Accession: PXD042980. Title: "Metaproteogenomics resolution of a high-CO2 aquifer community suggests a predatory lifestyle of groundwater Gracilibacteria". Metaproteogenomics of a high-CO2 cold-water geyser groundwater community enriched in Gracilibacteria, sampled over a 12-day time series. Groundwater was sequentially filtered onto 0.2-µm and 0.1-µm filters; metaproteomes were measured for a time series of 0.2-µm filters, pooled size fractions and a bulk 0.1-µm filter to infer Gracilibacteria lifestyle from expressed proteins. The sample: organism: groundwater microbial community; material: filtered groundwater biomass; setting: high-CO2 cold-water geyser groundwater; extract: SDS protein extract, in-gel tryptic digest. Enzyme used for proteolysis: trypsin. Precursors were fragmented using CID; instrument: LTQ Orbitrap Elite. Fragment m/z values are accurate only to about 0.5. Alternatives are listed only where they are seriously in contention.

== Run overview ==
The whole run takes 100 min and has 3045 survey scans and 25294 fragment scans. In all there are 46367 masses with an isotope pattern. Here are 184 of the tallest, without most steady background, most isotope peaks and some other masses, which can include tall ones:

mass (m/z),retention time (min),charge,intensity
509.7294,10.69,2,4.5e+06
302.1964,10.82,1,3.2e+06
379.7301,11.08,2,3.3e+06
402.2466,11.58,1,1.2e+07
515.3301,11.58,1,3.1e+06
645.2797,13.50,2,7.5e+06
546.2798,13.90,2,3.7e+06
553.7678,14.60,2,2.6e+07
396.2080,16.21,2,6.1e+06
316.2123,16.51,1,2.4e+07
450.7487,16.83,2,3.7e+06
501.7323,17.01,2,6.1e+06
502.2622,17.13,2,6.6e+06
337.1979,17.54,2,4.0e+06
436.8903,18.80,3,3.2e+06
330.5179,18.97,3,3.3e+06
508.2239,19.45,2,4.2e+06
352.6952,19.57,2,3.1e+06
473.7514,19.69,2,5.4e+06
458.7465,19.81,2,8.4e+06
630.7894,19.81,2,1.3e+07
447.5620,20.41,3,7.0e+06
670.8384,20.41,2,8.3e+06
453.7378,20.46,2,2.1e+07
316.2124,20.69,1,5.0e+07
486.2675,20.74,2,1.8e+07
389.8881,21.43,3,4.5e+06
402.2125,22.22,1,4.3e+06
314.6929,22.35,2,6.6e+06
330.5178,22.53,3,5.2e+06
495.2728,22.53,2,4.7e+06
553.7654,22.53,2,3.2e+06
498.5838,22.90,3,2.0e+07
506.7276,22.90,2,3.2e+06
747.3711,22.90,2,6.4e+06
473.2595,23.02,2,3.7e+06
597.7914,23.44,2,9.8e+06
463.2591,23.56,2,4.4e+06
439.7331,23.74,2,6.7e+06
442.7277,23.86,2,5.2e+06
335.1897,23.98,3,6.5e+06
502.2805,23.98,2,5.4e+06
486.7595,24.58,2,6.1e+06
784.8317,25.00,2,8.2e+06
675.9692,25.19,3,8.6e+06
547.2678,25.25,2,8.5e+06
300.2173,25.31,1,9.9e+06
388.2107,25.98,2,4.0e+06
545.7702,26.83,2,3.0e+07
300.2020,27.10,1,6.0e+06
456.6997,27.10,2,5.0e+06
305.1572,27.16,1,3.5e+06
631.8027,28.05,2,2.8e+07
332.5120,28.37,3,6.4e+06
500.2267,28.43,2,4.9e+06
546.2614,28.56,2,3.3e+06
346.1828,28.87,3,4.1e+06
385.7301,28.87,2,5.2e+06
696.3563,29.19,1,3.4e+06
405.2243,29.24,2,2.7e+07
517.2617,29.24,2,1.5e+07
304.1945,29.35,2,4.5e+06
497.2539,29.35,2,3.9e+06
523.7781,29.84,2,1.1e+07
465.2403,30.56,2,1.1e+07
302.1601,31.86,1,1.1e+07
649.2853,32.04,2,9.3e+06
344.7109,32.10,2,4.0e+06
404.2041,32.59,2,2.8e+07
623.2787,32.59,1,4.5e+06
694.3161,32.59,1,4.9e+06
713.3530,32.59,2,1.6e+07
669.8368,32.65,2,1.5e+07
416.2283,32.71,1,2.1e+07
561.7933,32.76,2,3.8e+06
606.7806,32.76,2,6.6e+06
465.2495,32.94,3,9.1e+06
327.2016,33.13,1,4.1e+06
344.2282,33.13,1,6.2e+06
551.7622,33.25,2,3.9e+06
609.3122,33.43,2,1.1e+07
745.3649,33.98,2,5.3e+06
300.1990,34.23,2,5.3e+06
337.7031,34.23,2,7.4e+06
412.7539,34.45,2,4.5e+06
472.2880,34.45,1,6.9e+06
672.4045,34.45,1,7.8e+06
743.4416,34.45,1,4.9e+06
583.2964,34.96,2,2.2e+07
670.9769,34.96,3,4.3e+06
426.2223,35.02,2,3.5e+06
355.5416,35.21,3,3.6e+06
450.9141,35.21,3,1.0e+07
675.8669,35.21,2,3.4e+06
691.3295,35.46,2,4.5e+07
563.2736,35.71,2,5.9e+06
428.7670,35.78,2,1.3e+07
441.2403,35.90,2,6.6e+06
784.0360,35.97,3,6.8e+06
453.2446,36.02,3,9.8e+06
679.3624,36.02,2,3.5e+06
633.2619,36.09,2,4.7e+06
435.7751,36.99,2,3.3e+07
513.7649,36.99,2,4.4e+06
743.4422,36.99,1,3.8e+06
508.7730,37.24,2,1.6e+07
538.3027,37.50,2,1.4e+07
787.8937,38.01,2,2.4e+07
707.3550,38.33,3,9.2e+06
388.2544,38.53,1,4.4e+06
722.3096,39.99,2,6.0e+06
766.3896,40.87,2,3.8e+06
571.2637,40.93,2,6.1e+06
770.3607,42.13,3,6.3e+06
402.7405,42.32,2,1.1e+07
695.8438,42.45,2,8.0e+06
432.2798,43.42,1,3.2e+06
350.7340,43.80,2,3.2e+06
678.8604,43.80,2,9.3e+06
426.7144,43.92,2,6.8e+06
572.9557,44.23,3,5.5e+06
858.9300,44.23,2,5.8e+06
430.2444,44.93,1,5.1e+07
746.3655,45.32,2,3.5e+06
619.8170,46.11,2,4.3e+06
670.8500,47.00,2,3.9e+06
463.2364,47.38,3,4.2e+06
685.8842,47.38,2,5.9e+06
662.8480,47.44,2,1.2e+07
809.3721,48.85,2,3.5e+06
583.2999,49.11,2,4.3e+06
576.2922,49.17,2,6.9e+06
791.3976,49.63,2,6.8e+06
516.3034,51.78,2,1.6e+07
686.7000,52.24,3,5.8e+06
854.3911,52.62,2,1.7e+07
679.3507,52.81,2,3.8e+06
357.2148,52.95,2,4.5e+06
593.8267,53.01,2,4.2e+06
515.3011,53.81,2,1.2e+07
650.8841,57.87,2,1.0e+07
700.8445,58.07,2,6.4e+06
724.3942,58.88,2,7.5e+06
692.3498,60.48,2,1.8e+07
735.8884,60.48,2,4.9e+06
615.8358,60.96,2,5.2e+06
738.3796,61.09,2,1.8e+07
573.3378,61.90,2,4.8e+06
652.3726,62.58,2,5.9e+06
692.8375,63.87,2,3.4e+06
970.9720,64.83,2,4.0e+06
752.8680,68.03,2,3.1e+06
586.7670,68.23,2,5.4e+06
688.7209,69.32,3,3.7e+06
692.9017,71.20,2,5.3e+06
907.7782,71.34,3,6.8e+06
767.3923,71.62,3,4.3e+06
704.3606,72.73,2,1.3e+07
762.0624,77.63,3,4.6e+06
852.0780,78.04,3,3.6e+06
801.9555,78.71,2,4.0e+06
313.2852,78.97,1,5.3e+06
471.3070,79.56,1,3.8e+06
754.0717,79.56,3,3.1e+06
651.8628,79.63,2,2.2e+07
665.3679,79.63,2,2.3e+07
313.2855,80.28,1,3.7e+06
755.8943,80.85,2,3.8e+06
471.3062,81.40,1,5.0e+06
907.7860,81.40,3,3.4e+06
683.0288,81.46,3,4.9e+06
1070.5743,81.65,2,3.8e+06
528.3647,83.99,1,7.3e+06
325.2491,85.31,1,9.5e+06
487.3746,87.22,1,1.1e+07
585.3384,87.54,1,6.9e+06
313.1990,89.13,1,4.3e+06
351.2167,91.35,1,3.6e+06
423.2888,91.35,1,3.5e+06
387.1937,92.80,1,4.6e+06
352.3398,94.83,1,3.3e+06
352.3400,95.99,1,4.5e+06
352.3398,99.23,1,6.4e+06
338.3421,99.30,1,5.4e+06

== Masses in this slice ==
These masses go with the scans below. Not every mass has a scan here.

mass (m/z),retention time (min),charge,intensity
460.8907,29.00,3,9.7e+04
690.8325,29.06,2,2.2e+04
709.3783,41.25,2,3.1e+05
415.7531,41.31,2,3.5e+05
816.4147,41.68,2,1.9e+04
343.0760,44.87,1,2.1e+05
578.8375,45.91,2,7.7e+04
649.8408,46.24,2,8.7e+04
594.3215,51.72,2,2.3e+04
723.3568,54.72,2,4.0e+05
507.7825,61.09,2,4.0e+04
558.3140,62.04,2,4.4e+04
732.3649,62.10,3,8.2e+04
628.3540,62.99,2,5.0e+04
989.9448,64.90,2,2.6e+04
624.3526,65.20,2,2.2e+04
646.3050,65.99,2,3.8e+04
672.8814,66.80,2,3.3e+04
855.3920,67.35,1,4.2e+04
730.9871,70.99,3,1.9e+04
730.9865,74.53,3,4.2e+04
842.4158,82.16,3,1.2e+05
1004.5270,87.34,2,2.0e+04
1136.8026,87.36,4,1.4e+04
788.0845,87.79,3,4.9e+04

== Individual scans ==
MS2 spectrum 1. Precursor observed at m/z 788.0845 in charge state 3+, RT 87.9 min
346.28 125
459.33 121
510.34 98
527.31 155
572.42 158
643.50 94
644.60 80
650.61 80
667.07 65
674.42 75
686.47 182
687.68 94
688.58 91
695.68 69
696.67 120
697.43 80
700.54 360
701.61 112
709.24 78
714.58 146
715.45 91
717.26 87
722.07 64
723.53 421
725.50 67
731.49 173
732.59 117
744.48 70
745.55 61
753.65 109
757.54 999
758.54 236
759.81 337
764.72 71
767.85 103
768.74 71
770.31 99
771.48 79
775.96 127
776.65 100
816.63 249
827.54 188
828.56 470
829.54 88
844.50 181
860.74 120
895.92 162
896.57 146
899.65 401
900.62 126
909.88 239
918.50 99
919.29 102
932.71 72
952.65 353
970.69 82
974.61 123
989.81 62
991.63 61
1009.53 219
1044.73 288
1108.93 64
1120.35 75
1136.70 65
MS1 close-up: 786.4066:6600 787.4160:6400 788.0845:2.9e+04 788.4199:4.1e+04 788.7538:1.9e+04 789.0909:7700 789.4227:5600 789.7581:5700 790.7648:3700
Interpretation: LTDQWFVATTKPGADGKSIAQK (99%)
Ions assigned: b13++ = 723.53 | b18++ = 952.65 | b20++ = 1044.73 | b15++ = 816.63 | y7+ = 731.49 | b13-H2O++ or y7-NH3+ = 714.58 | y3+ = 346.28 | y10+ = 974.61 | y4+ = 459.33 | y6+ = 674.42 | b21++ = 1108.93

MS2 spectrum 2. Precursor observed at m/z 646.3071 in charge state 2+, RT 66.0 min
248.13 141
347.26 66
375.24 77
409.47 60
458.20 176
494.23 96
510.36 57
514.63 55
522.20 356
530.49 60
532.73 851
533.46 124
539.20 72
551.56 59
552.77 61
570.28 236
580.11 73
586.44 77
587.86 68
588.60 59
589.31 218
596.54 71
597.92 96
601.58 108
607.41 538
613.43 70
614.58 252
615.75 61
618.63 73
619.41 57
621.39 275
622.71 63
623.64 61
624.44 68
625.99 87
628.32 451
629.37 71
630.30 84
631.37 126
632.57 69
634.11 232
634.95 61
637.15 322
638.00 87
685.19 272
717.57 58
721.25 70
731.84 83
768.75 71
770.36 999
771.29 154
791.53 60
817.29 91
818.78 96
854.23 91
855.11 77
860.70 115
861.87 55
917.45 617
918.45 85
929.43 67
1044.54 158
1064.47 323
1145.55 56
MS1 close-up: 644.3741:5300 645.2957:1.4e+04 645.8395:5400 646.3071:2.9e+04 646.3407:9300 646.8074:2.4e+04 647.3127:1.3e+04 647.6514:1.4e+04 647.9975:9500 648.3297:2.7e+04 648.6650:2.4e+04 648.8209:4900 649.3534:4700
Interpretation: GGIFM[+15.9949]YPFDTK (99%)
Ions assigned: y6+ = 770.36 | y8++ = 532.73 | y7+ = 917.45 | y5+ = 607.41 | b5+ = 522.20 | y8+ = 1064.47 | prec-H2O++ = 637.15 | b6+ = 685.19 | y5-H2O+ or y9++ = 589.31 | b9+ = 1044.54 | y6+ isotope = 771.29 | y2+ = 248.13 | a5+ = 494.23 | y7+ isotope = 918.45 | b4+ = 375.24 | b8+ = 929.43 | a4+ = 347.26 | y4+ = 510.36 | b10+ = 1145.55

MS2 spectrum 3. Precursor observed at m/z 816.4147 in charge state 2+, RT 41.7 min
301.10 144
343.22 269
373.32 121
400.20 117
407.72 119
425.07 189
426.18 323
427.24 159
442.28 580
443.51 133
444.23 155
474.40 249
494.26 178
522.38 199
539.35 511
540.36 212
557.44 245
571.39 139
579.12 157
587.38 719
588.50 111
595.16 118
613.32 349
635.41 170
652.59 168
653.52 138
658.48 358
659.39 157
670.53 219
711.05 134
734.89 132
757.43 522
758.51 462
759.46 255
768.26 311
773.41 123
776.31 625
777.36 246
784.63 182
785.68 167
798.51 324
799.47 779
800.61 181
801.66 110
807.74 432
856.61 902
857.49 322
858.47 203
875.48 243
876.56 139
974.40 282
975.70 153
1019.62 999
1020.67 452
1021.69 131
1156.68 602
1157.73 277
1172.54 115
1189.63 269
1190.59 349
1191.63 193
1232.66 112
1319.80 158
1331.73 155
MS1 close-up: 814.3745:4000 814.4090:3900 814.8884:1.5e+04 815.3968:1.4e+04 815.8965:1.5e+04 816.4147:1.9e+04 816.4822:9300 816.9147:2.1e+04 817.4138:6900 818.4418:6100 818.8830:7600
Interpretation: PNTYHYVVSEPLGR (99%)
Ions assigned: y9+ = 1019.62 | y8+ = 856.61 | b6+ = 776.31 | y10+ = 1156.68 | y4+ = 442.28 | y7+ = 757.43 | y9+ isotope = 1020.67 | prec-H2O++ = 807.74 | y6+ = 658.48 | b10+ = 1190.59 | b5+ = 613.32 | y8+ isotope = 857.49 | y13++ = 768.26 | b8+ = 974.40 | y10+ isotope = 1157.73 | b6+ isotope = 777.36 | b7+ = 875.48 | b10+ isotope = 1191.63 | y11+ = 1319.80 | y10++ = 579.12 | y6+ isotope = 659.39 | y5+ = 571.39 | b7+ isotope = 876.56 | y12++ = 711.05 | b10-H2O+ = 1172.54

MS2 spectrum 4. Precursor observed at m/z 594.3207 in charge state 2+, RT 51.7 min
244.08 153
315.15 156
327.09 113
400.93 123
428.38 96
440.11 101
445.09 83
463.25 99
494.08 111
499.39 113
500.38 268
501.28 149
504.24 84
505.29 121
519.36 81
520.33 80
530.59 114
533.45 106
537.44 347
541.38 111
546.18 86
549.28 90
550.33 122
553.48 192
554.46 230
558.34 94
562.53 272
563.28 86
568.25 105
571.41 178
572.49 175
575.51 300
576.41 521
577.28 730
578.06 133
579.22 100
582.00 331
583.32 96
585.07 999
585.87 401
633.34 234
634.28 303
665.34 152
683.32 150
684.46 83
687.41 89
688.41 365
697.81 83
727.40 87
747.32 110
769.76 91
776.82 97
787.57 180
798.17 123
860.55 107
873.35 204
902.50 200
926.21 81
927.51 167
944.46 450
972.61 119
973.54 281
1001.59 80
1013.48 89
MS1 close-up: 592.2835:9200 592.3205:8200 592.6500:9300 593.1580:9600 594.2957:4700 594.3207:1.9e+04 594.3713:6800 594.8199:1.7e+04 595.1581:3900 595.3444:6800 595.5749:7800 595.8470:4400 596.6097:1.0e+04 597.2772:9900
Interpretation: ADVDVIM[+15.9949]IAPK (99%)
Ions assigned: prec-H2O++ = 585.07 | b9+ = 944.46 | y6+ = 688.41 | y5+ = 575.51 | b5+ = 500.38 | b8+ = 873.35 | y8+ = 902.50 | y7+ = 787.57 | y3+ = 315.15 | y2+ = 244.08 | y4+ = 428.38 | y9+ = 1001.59

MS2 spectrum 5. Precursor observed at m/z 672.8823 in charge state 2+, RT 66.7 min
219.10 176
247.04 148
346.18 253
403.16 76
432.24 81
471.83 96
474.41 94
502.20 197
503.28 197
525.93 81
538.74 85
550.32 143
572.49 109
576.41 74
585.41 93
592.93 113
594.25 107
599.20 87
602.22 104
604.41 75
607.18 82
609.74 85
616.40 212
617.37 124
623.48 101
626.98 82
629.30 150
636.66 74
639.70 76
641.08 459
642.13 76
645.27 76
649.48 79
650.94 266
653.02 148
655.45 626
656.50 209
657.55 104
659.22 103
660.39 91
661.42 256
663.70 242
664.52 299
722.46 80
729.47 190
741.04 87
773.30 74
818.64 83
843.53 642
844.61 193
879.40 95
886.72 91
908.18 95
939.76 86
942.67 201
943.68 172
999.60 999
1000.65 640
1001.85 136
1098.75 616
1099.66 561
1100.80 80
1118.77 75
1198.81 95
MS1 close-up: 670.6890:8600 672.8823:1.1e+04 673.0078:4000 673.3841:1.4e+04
Interpretation: M[+15.9949]VVGVNILADAVK (99%)
Ions assigned: y10+ = 999.60 | y8+ = 843.53 | y10+ isotope = 1000.65 | y11+ = 1098.75 | b3+ = 346.18 | y6+ = 616.40 | y9+ = 942.67 | b5+ = 502.20 | y5+ = 503.28 | y8+ isotope = 844.61 | y7+ or b7+ = 729.47 | a2+ = 219.10 | b2+ = 247.04 | y9++ = 471.83 | b12+ = 1198.81 | y4+ = 432.24 | b4+ = 403.16

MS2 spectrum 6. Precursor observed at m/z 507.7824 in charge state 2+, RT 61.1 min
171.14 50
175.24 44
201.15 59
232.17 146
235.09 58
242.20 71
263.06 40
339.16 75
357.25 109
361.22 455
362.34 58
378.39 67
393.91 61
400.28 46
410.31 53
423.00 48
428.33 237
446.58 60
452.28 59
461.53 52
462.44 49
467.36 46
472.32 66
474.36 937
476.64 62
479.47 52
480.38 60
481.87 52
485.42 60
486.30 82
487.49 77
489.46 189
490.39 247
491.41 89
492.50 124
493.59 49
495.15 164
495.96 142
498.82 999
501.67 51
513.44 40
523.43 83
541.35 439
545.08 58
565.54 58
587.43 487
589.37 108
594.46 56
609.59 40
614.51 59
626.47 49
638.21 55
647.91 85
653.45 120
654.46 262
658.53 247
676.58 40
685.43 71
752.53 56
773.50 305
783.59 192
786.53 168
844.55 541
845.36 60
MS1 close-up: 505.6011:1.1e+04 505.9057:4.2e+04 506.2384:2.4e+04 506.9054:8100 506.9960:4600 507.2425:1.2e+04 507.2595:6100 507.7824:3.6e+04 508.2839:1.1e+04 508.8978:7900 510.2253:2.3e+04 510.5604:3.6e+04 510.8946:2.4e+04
Interpretation: GIADAIIEGR (99%)
Ions assigned: prec-H2O++ = 498.82 | y4+ = 474.36 | y8+ = 844.55 | y5+ = 587.43 | y3+ = 361.22 | b6+ = 541.35 | y7+ = 773.50 | b7+ = 654.46 | y6+ = 658.53 | b5+ = 428.33 | b8+ = 783.59 | y2+ = 232.17 | b4+ = 357.25 | b6-H2O+ = 523.43 | b4-H2O+ = 339.16 | b3+ = 242.20 | y8+ isotope = 845.36 | y3+ isotope = 362.34 | b5-H2O+ = 410.31 | b2+ = 171.14 | a7+ = 626.47 | a5+ = 400.28 | y1+ = 175.24

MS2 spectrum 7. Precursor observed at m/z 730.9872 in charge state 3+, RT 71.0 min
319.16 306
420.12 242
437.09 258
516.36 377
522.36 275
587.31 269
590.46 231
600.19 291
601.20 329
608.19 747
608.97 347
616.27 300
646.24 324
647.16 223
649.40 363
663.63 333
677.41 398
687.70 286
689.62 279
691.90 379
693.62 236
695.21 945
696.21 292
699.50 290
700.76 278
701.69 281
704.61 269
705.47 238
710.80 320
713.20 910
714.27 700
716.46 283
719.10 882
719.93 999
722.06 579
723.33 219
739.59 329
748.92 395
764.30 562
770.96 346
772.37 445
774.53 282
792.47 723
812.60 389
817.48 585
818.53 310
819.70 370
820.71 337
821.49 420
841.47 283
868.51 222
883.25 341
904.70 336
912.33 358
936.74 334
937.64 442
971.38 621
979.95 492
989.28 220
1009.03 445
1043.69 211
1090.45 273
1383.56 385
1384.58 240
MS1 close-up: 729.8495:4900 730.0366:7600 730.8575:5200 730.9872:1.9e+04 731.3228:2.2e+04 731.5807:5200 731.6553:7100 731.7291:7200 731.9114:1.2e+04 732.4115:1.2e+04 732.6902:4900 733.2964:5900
Interpretation: TMGM[+15.9949]VDIFNGDADLSGMTGSR (75%) / TM[+15.9949]GMVDIFNGDADLSGMTGSR (15%)
Localization is not certain.
Ions assigned (top candidate): y7+ = 695.21 | y6+ = 608.19 | b15++ = 792.47 | b7+ = 764.30 | y19++ = 979.95 | b20++ = 1009.03 | b14++ = 748.92 | b13+ = 1383.56 | y15++ = 770.96 | b18++ = 936.74 | y3+ = 319.16 | y7+ isotope = 696.21 | b4+ = 437.09 | y4+ = 420.12 | b13+ isotope = 1384.58

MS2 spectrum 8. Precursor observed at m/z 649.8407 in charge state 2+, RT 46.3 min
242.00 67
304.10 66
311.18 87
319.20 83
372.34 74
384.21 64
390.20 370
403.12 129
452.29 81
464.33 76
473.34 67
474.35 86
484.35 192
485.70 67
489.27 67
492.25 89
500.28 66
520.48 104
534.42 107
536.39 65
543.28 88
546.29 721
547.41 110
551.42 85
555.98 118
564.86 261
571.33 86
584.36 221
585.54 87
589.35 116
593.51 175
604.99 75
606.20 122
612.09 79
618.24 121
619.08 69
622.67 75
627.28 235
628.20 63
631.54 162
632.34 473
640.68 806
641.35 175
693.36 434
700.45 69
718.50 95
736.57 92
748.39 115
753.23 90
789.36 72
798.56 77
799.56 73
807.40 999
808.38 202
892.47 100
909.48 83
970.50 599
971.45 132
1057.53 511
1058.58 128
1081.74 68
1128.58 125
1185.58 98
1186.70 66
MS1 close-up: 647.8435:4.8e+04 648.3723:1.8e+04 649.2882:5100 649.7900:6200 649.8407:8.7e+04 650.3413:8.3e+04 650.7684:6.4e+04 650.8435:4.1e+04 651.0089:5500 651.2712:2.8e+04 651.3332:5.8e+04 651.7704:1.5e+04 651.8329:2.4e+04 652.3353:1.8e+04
Interpretation: LGASYNFGVATAK (99%)
Ions assigned: y8+ = 807.40 | prec-H2O++ = 640.68 | y6+ = 546.29 | y9+ = 970.50 | y10+ = 1057.53 | y7+ = 693.36 | y4+ = 390.20 | y11++ = 564.86 | y8+ isotope = 808.38 | y12++ = 593.51 | y9+ isotope = 971.45 | y10+ isotope = 1058.58 | y11+ = 1128.58 | b6+ = 606.20 | y6+ isotope = 547.41 | b9-NH3+ = 892.47 | y12+ = 1185.58 | b7+ = 753.23 | b5+ = 492.25 | b4-H2O+ = 311.18 | b9+ = 909.48 | y3+ = 319.20 | a5+ = 464.33 | y4-H2O+ = 372.34 | y8-H2O+ = 789.36 | y9++ = 485.70 | y5+ = 489.27 | b3+ = 242.00 | y12+ isotope = 1186.70

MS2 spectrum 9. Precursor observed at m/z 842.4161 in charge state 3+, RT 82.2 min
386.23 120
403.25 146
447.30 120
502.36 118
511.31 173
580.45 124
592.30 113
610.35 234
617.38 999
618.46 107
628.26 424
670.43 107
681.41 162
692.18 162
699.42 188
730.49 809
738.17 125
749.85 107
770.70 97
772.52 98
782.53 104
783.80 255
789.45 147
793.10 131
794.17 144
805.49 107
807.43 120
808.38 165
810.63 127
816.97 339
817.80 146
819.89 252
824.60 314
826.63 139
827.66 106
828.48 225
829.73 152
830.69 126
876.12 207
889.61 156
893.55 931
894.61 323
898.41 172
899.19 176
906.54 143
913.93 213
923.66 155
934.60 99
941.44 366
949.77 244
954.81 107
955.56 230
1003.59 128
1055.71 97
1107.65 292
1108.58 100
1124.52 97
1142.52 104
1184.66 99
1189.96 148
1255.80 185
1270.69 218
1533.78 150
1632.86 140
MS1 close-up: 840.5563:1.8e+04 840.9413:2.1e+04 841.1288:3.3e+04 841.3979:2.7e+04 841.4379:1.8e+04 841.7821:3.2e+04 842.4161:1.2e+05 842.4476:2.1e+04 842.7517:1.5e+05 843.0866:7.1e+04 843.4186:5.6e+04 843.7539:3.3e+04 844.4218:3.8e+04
Interpretation: SAPSDAVAEINSLYDVYLDVQQK (99%)
Ions assigned: y5+ = 617.38 | y7+ = 893.55 | y6+ = 730.49 | b7+ or b13++ = 628.26 | b10+ = 941.44 | b16++ = 816.97 | y7+ isotope = 894.61 | y9+ = 1107.65 | y16++ = 949.77 | b7-H2O+ = 610.35 | b9+ = 828.48 | y10+ = 1270.69 | y15++ = 913.93 | b8+ = 699.42 | b13+ = 1255.80 | b6-H2O+ = 511.31 | b17++ = 898.41 | b8-H2O+ = 681.41 | b17-H2O++ = 889.61 | b15+ = 1533.78 | y3+ = 403.25 | b16+ = 1632.86 | y13++ = 793.10 | b19-H2O++ = 1003.59 | y3-NH3+ = 386.23 | y7++ = 447.30 | y4+ = 502.36 | y5+ isotope = 618.46 | b12+ = 1142.52 | y9+ isotope = 1108.58 | b11+ = 1055.71

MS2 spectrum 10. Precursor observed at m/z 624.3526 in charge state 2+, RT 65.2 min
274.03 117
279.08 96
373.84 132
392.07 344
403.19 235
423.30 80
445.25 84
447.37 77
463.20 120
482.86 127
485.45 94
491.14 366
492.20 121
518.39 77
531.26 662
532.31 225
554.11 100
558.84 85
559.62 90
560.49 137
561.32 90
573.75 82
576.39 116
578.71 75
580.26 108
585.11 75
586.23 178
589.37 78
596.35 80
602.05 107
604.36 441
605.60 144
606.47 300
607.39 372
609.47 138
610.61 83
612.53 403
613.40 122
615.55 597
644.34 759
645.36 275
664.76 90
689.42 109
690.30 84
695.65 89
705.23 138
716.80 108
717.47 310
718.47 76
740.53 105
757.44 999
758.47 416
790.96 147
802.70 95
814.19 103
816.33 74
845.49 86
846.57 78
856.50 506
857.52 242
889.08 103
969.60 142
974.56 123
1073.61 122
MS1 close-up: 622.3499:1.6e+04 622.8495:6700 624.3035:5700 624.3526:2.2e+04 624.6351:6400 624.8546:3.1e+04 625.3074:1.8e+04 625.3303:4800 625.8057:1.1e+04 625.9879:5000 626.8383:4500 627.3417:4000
Interpretation: YDIVLIQEVR (99%)
Ions assigned: y6+ = 757.44 | y5+ = 644.34 | y4+ = 531.26 | prec-H2O++ = 615.55 | y7+ = 856.50 | b5+ = 604.36 | y6+ isotope = 758.47 | b4+ = 491.14 | b3+ = 392.07 | b6+ = 717.47 | y5+ isotope = 645.36 | y7+ isotope = 857.52 | y3+ = 403.19 | y4+ isotope = 532.31 | b5-H2O+ = 586.23 | y8+ = 969.60 | b8+ = 974.56 | b9+ = 1073.61 | b4+ isotope = 492.20 | a4+ = 463.20 | y2+ = 274.03 | a6+ = 689.42 | b2+ = 279.08 | y8++ = 485.45 | b7+ = 845.49 | b6+ isotope = 718.47

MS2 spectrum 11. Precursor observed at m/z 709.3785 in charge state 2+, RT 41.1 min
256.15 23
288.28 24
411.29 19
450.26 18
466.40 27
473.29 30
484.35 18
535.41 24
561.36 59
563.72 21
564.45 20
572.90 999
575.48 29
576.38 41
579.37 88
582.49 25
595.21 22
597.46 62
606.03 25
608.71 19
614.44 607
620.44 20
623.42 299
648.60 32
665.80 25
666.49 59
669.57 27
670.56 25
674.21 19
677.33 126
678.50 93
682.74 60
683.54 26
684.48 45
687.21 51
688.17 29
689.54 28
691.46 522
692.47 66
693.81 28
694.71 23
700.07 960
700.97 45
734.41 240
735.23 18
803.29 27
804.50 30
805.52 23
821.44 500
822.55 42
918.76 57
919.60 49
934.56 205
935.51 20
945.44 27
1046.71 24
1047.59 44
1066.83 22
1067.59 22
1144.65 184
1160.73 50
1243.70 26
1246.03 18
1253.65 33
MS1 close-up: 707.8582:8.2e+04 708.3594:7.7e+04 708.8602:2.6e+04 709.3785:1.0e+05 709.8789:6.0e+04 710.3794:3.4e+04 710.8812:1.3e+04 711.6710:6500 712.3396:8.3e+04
Interpretation: ATTPIISGGM[+15.9949]NALR (99%)
Ions assigned: y11++ = 572.90 | prec-H2O++ = 700.07 | y12-H2O++ = 614.44 | y8+ = 821.44 | y12++ = 623.42 | y7+ = 734.41 | y9+ = 934.56 | y11+ = 1144.65 | y6+ = 677.33 | b6-H2O+ = 579.37 | b6+ = 597.46 | b7-H2O+ = 666.49 | b7+ = 684.48 | y10+ = 1047.59 | y8+ isotope = 822.55 | y8-NH3+ = 804.50 | y4+ = 473.29 | b5-H2O+ = 466.40 | b10+ = 945.44 | b13+ = 1243.70 | y2+ = 288.28 | b3-H2O+ = 256.15 | y5+ = 620.44 | y9+ isotope = 935.51 | b5+ = 484.35 | y7+ isotope = 735.23

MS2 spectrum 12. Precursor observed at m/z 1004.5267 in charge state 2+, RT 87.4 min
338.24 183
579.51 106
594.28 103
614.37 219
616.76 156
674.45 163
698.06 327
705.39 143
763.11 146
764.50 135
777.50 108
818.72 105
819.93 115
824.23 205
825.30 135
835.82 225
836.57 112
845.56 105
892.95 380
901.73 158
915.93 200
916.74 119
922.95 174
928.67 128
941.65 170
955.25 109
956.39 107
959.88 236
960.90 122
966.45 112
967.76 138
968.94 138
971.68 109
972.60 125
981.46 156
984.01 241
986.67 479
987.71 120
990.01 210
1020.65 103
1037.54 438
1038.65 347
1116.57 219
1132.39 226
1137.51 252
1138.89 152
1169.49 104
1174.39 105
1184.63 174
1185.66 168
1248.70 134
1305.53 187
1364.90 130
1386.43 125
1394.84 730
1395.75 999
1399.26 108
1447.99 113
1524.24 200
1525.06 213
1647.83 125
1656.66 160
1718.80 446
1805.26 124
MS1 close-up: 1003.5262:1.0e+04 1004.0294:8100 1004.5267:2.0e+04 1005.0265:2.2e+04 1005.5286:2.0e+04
Interpretation: [-17.0265]-QILFEPLFAEYIQAASGK (99%)
Ions assigned: y13+ = 1394.84 | y10+ = 1037.54 | y16++ = 892.95 | y10+ isotope = 1038.65 | y13++ = 698.06 | b5+ = 614.37 | b3+ = 338.24 | y11+ = 1184.63 | y7+ = 674.45 | y9+ = 966.45 | b8+ = 971.68

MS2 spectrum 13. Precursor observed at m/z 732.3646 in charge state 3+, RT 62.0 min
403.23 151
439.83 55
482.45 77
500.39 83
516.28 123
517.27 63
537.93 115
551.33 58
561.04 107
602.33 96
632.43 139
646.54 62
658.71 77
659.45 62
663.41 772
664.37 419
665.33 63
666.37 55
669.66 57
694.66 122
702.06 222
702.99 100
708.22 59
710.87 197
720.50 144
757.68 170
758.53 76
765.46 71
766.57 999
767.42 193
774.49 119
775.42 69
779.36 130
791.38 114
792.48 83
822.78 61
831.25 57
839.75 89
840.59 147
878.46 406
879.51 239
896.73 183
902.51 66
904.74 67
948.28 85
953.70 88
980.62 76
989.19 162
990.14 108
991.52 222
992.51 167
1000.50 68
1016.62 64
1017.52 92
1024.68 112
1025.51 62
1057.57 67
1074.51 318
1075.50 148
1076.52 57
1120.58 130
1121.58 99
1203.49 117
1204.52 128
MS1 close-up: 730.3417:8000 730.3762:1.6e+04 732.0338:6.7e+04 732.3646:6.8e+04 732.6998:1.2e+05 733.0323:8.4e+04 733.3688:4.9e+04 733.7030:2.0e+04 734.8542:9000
Interpretation: no reliable match

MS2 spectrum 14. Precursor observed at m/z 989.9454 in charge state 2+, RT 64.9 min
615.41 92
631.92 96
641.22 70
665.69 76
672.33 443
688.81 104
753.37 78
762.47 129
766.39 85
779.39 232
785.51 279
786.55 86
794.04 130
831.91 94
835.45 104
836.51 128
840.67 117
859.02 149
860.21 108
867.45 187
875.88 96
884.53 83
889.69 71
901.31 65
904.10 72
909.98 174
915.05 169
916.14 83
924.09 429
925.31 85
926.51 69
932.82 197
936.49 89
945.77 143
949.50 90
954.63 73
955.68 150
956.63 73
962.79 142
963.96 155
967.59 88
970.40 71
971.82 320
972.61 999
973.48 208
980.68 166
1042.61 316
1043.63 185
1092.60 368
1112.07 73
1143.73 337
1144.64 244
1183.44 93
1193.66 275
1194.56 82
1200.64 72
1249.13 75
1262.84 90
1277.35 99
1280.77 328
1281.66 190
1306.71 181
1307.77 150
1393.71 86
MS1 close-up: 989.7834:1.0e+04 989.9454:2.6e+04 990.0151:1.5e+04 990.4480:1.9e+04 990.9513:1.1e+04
Interpretation: unknown

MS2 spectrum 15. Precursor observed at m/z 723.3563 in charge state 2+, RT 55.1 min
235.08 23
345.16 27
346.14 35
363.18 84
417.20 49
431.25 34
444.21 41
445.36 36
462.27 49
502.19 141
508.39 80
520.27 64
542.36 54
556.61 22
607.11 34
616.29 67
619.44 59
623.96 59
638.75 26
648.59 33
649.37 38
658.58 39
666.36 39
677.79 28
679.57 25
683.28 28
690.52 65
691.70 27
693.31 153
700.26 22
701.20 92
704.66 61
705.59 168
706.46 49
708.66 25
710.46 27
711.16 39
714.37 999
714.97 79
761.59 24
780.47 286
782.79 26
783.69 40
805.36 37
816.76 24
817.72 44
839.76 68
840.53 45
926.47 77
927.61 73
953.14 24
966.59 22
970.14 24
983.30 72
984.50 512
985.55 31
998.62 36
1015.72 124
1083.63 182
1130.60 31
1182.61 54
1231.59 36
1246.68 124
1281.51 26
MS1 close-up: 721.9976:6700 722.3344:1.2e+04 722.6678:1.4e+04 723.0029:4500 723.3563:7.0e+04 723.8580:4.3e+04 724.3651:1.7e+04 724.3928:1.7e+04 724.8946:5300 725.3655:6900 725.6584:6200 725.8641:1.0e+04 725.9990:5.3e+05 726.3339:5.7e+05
Interpretation: DVTDPLDAVGNTTK (99%)
Ions assigned: prec-H2O++ = 714.37 | y5-H2O+ = 502.19 | y10+ = 1015.72 | y10++ = 508.39 | b9+ = 926.47 | y7+ = 690.52 | y5+ = 520.27 | y6+ = 619.44 | y8+ = 805.36 | y10-NH3+ = 998.62 | y12+ = 1231.59 | b4+ = 431.25 | y11+ = 1130.60 | y7+ isotope = 691.70 | b13-H2O+ = 1281.51

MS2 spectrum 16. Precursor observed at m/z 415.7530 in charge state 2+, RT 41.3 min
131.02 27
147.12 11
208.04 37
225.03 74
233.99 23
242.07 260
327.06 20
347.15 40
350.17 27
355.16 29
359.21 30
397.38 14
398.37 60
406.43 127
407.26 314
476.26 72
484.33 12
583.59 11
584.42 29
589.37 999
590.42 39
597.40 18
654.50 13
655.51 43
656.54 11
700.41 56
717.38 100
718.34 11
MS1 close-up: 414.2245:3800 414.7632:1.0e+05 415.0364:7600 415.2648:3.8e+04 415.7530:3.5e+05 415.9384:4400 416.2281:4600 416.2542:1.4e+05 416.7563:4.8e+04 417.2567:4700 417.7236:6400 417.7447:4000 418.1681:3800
Interpretation: LQLELSK (90%)
Ions assigned: y5+ = 589.37 | b2+ = 242.07 | prec-H2O++ = 406.43 | y6+ = 717.38 | b2-NH3+ = 225.03 | y4+ = 476.26 | y6-NH3+ = 700.41 | y3+ = 347.15 | y5+ isotope = 590.42 | y6++ = 359.21 | b3+ = 355.16 | y6-H2O++ = 350.17 | y2+ = 233.99 | b5+ = 597.40 | b4+ = 484.33 | y6+ isotope = 718.34 | y1+ = 147.12

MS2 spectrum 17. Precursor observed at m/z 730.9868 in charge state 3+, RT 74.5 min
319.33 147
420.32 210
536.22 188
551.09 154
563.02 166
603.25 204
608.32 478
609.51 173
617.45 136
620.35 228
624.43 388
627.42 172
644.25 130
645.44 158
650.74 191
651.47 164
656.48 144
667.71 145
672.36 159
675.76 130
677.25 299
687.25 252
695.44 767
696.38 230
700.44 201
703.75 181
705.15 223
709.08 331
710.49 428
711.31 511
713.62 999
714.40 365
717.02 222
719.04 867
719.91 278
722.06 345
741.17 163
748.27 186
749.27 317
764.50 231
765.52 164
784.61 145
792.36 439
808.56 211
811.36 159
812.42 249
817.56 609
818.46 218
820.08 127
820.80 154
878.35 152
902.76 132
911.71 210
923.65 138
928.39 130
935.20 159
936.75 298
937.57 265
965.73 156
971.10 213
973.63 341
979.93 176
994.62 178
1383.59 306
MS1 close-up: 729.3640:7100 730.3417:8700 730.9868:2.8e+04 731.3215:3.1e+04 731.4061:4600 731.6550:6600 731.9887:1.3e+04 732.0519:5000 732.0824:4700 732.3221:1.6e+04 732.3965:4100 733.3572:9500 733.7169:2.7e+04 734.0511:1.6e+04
Interpretation: TMGM[+15.9949]VDIFNGDADLSGMTGSR (80%) / TM[+15.9949]GMVDIFNGDADLSGMTGSR (20%)
Localization is not certain.
Ions assigned (top candidate): y7+ = 695.44 | y6+ = 608.32 | b15++ = 792.36 | b14++ = 749.27 | b13+ = 1383.59 | b7+ = 764.50 | y7+ isotope = 696.38 | y8+ = 808.56 | y4+ = 420.32 | b5+ = 536.22 | y10+ = 994.62 | y19++ = 979.93 | y6+ isotope = 609.51 | b6+ = 651.47 | b19++ = 965.73 | y5+ = 551.09 | b16++ = 820.80 | y17++ = 878.35 | y3+ = 319.33 | y9+ = 923.65

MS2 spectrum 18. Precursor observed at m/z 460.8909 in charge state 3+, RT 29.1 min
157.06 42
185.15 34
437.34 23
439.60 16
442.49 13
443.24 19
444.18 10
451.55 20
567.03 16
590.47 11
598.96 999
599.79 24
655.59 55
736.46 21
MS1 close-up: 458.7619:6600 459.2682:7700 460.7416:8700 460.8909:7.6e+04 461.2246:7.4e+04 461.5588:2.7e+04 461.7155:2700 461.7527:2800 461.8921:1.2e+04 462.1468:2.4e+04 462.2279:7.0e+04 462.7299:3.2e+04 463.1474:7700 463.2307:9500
Interpretation: ALGRPQDM[+15.9949]FSDK (90%)
Ions assigned: y10++ = 598.96 | y11++ = 655.59 | a2+ = 157.06 | b2+ = 185.15 | y11+++ = 437.34

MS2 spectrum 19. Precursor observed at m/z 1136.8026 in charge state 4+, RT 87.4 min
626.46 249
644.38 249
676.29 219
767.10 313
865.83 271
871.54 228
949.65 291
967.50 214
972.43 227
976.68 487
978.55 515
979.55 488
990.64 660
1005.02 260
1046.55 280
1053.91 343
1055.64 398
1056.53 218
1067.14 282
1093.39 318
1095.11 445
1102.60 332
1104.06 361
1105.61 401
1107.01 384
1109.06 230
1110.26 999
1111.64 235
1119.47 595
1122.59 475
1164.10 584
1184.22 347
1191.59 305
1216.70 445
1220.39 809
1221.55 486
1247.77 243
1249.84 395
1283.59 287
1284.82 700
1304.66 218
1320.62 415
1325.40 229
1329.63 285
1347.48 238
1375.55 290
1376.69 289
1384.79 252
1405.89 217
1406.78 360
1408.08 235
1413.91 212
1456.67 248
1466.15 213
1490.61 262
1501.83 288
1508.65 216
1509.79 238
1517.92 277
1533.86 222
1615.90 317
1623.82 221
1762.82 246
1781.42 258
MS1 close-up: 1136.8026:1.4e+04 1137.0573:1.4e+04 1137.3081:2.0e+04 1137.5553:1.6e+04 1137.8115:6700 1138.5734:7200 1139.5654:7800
Interpretation: LDNLQQEIDFLTALYQAELSQMQTQISETNVILSM[+15.9949]DNNR selected as M+1 (20%) / LDNLQQEIDFLTALYQ[+0.9840]AELSQMQTQISETNVILSM[+15.9949]DNNR (15%)
Ions assigned (top candidate): b19++ = 1110.26 | y19++ = 1119.47 | y8+ = 978.55 | b10+ = 1216.70 | y18++ = 1055.64 | y10+ = 1191.59 | b13+ = 1501.83 | b11+ = 1329.63 | y13-H2O+ = 1490.61 | b23++ = 1347.48 | y13+ = 1508.65

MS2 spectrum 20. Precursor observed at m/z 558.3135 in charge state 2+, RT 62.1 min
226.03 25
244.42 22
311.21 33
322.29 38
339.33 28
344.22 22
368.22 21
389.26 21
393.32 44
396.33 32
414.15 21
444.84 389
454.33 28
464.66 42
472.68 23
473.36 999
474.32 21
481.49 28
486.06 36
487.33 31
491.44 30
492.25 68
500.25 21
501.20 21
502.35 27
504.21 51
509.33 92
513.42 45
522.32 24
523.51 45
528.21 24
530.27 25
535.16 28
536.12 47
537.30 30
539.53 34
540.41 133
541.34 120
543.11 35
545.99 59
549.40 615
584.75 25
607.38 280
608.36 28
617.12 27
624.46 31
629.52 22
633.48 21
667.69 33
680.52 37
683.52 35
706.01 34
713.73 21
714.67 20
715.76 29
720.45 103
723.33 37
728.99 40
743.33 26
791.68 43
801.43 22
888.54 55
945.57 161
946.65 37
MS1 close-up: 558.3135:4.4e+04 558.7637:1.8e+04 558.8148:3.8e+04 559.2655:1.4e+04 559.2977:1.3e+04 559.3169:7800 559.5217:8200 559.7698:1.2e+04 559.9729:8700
Interpretation: GIGPALDVAFR (99%)
Ions assigned: y9++ = 473.36 | prec-H2O++ = 549.40 | y8++ = 444.84 | y5+ = 607.38 | y9+ = 945.57 | y6+ = 720.45 | b6+ = 509.33 | y4+ = 492.25 | y8+ = 888.54 | y3+ = 393.32 | y2+ = 322.29 | y9+ isotope = 946.65 | b7+ = 624.46 | b6-H2O+ = 491.44 | y5+ isotope = 608.36

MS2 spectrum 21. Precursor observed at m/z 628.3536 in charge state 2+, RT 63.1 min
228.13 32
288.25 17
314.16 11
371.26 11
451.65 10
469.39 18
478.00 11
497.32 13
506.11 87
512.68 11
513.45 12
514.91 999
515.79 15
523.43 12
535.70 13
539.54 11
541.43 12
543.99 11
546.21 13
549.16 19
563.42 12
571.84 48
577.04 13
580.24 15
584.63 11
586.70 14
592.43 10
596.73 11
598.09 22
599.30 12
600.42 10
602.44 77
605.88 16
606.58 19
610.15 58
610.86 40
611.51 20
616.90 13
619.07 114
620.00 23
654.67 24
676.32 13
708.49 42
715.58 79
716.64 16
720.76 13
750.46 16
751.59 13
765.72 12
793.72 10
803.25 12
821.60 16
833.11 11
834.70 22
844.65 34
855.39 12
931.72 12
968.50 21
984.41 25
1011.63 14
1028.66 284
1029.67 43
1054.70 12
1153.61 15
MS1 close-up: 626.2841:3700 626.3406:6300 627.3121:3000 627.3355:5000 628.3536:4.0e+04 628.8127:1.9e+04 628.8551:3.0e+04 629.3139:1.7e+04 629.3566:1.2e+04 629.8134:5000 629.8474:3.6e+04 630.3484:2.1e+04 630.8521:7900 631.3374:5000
Interpretation: LNPSEISNLIR (99%)
Ions assigned: y9++ = 514.91 | y9+ = 1028.66 | prec-H2O++ = 619.07 | y9-H2O++ = 506.11 | y6+ = 715.58 | y5+ = 602.44 | y10++ = 571.84 | y9+ isotope = 1029.67 | y7+ = 844.65 | b2+ = 228.13 | b9+ = 968.50 | y6+ isotope = 716.64

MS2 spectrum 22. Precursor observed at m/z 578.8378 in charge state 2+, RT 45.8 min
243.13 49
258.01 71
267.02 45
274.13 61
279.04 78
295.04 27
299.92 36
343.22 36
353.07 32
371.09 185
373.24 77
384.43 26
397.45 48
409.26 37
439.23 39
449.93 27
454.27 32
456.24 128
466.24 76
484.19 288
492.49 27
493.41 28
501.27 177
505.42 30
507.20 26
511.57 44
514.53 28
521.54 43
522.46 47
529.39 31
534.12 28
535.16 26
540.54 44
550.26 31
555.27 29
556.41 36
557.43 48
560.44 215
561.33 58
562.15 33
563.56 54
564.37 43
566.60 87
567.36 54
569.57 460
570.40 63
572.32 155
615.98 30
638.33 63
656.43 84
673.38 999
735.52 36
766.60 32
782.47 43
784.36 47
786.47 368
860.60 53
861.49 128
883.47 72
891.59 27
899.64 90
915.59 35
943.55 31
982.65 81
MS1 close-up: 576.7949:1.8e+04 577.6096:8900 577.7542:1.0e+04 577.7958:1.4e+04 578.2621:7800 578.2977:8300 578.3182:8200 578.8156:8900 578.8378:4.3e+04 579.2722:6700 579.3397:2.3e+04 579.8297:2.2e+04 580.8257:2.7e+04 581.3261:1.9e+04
Interpretation: AGELITAQVVR (99%)
Ions assigned: y6+ = 673.38 | prec-H2O++ = 569.57 | y7+ = 786.47 | b5+ = 484.19 | b4+ = 371.09 | y4+ = 501.27 | y5+ = 572.32 | a5+ = 456.24 | y8+ = 899.64 | b7+ = 656.43 | b10+ = 982.65 | y3+ = 373.24 | b5-H2O+ = 466.24 | b9+ = 883.47 | b3+ = 258.01 | b7-H2O+ = 638.33 | y2+ = 274.13 | b8+ = 784.36 | a4+ = 343.22 | b4-H2O+ = 353.07 | y5-NH3+ = 555.27

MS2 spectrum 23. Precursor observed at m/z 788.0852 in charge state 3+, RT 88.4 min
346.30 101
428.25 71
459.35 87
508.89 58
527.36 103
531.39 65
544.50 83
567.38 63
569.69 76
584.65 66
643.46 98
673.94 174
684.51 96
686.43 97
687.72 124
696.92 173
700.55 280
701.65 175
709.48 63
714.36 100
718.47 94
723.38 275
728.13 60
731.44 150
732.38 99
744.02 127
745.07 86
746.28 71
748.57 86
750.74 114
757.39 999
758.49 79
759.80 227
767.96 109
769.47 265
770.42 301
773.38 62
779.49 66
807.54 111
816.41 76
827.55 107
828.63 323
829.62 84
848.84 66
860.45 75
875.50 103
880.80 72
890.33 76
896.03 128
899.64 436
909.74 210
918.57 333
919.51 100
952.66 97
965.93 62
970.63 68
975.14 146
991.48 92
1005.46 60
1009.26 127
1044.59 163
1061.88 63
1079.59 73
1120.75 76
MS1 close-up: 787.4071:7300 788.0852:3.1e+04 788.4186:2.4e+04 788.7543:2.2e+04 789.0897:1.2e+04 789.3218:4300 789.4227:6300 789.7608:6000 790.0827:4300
The same precursor as scan 1. Recurring here: scan 1's b13++, b15++, b18++, y3+, y4+ and y7+.
Interpretation: LTDQWFVATTKPGADGKSIAQK (75%)
Ions assigned: b13++ = 723.38 | b20+++ = 696.92 | b20++ or b9-H2O+ = 1044.59 | y7+ = 731.44 | b19++ = 1009.26 | b15-H2O++ = 807.54 | y3+ = 346.30 | y7-NH3+ or b13-H2O++ = 714.36 | b18++ = 952.66 | y4+ = 459.35 | b15++ = 816.41 | b7+ = 890.33 | b6-H2O+ = 773.38

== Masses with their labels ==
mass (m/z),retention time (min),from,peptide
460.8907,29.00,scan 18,ALGRPQDM[+15.9949]FSDK
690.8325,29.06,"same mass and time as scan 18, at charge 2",ALGRPQDM[+15.9949]FSDK
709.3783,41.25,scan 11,ATTPIISGGM[+15.9949]NALR
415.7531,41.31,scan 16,LQLELSK
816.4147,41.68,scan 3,PNTYHYVVSEPLGR
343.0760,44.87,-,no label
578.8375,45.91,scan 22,AGELITAQVVR
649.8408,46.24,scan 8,LGASYNFGVATAK
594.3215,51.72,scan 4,ADVDVIM[+15.9949]IAPK
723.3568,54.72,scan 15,DVTDPLDAVGNTTK
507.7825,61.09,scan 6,GIADAIIEGR
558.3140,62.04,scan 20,GIGPALDVAFR
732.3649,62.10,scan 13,no label
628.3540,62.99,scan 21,LNPSEISNLIR
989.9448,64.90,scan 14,no label
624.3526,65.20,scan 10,YDIVLIQEVR
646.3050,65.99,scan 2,GGIFM[+15.9949]YPFDTK
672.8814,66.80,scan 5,M[+15.9949]VVGVNILADAVK
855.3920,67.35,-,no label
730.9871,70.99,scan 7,TMGM[+15.9949]VDIFNGDADLSGMTGSR (site uncertain)
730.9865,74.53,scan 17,TMGM[+15.9949]VDIFNGDADLSGMTGSR (site uncertain)
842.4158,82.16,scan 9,SAPSDAVAEINSLYDVYLDVQQK
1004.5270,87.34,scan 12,[-17.0265]-QILFEPLFAEYIQAASGK
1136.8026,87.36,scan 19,LDNLQQEIDFLTALYQAELSQMQTQISETNVILSM[+15.9949]DNNR selected as M+1 (only a guess)
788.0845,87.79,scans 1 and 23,LTDQWFVATTKPGADGKSIAQK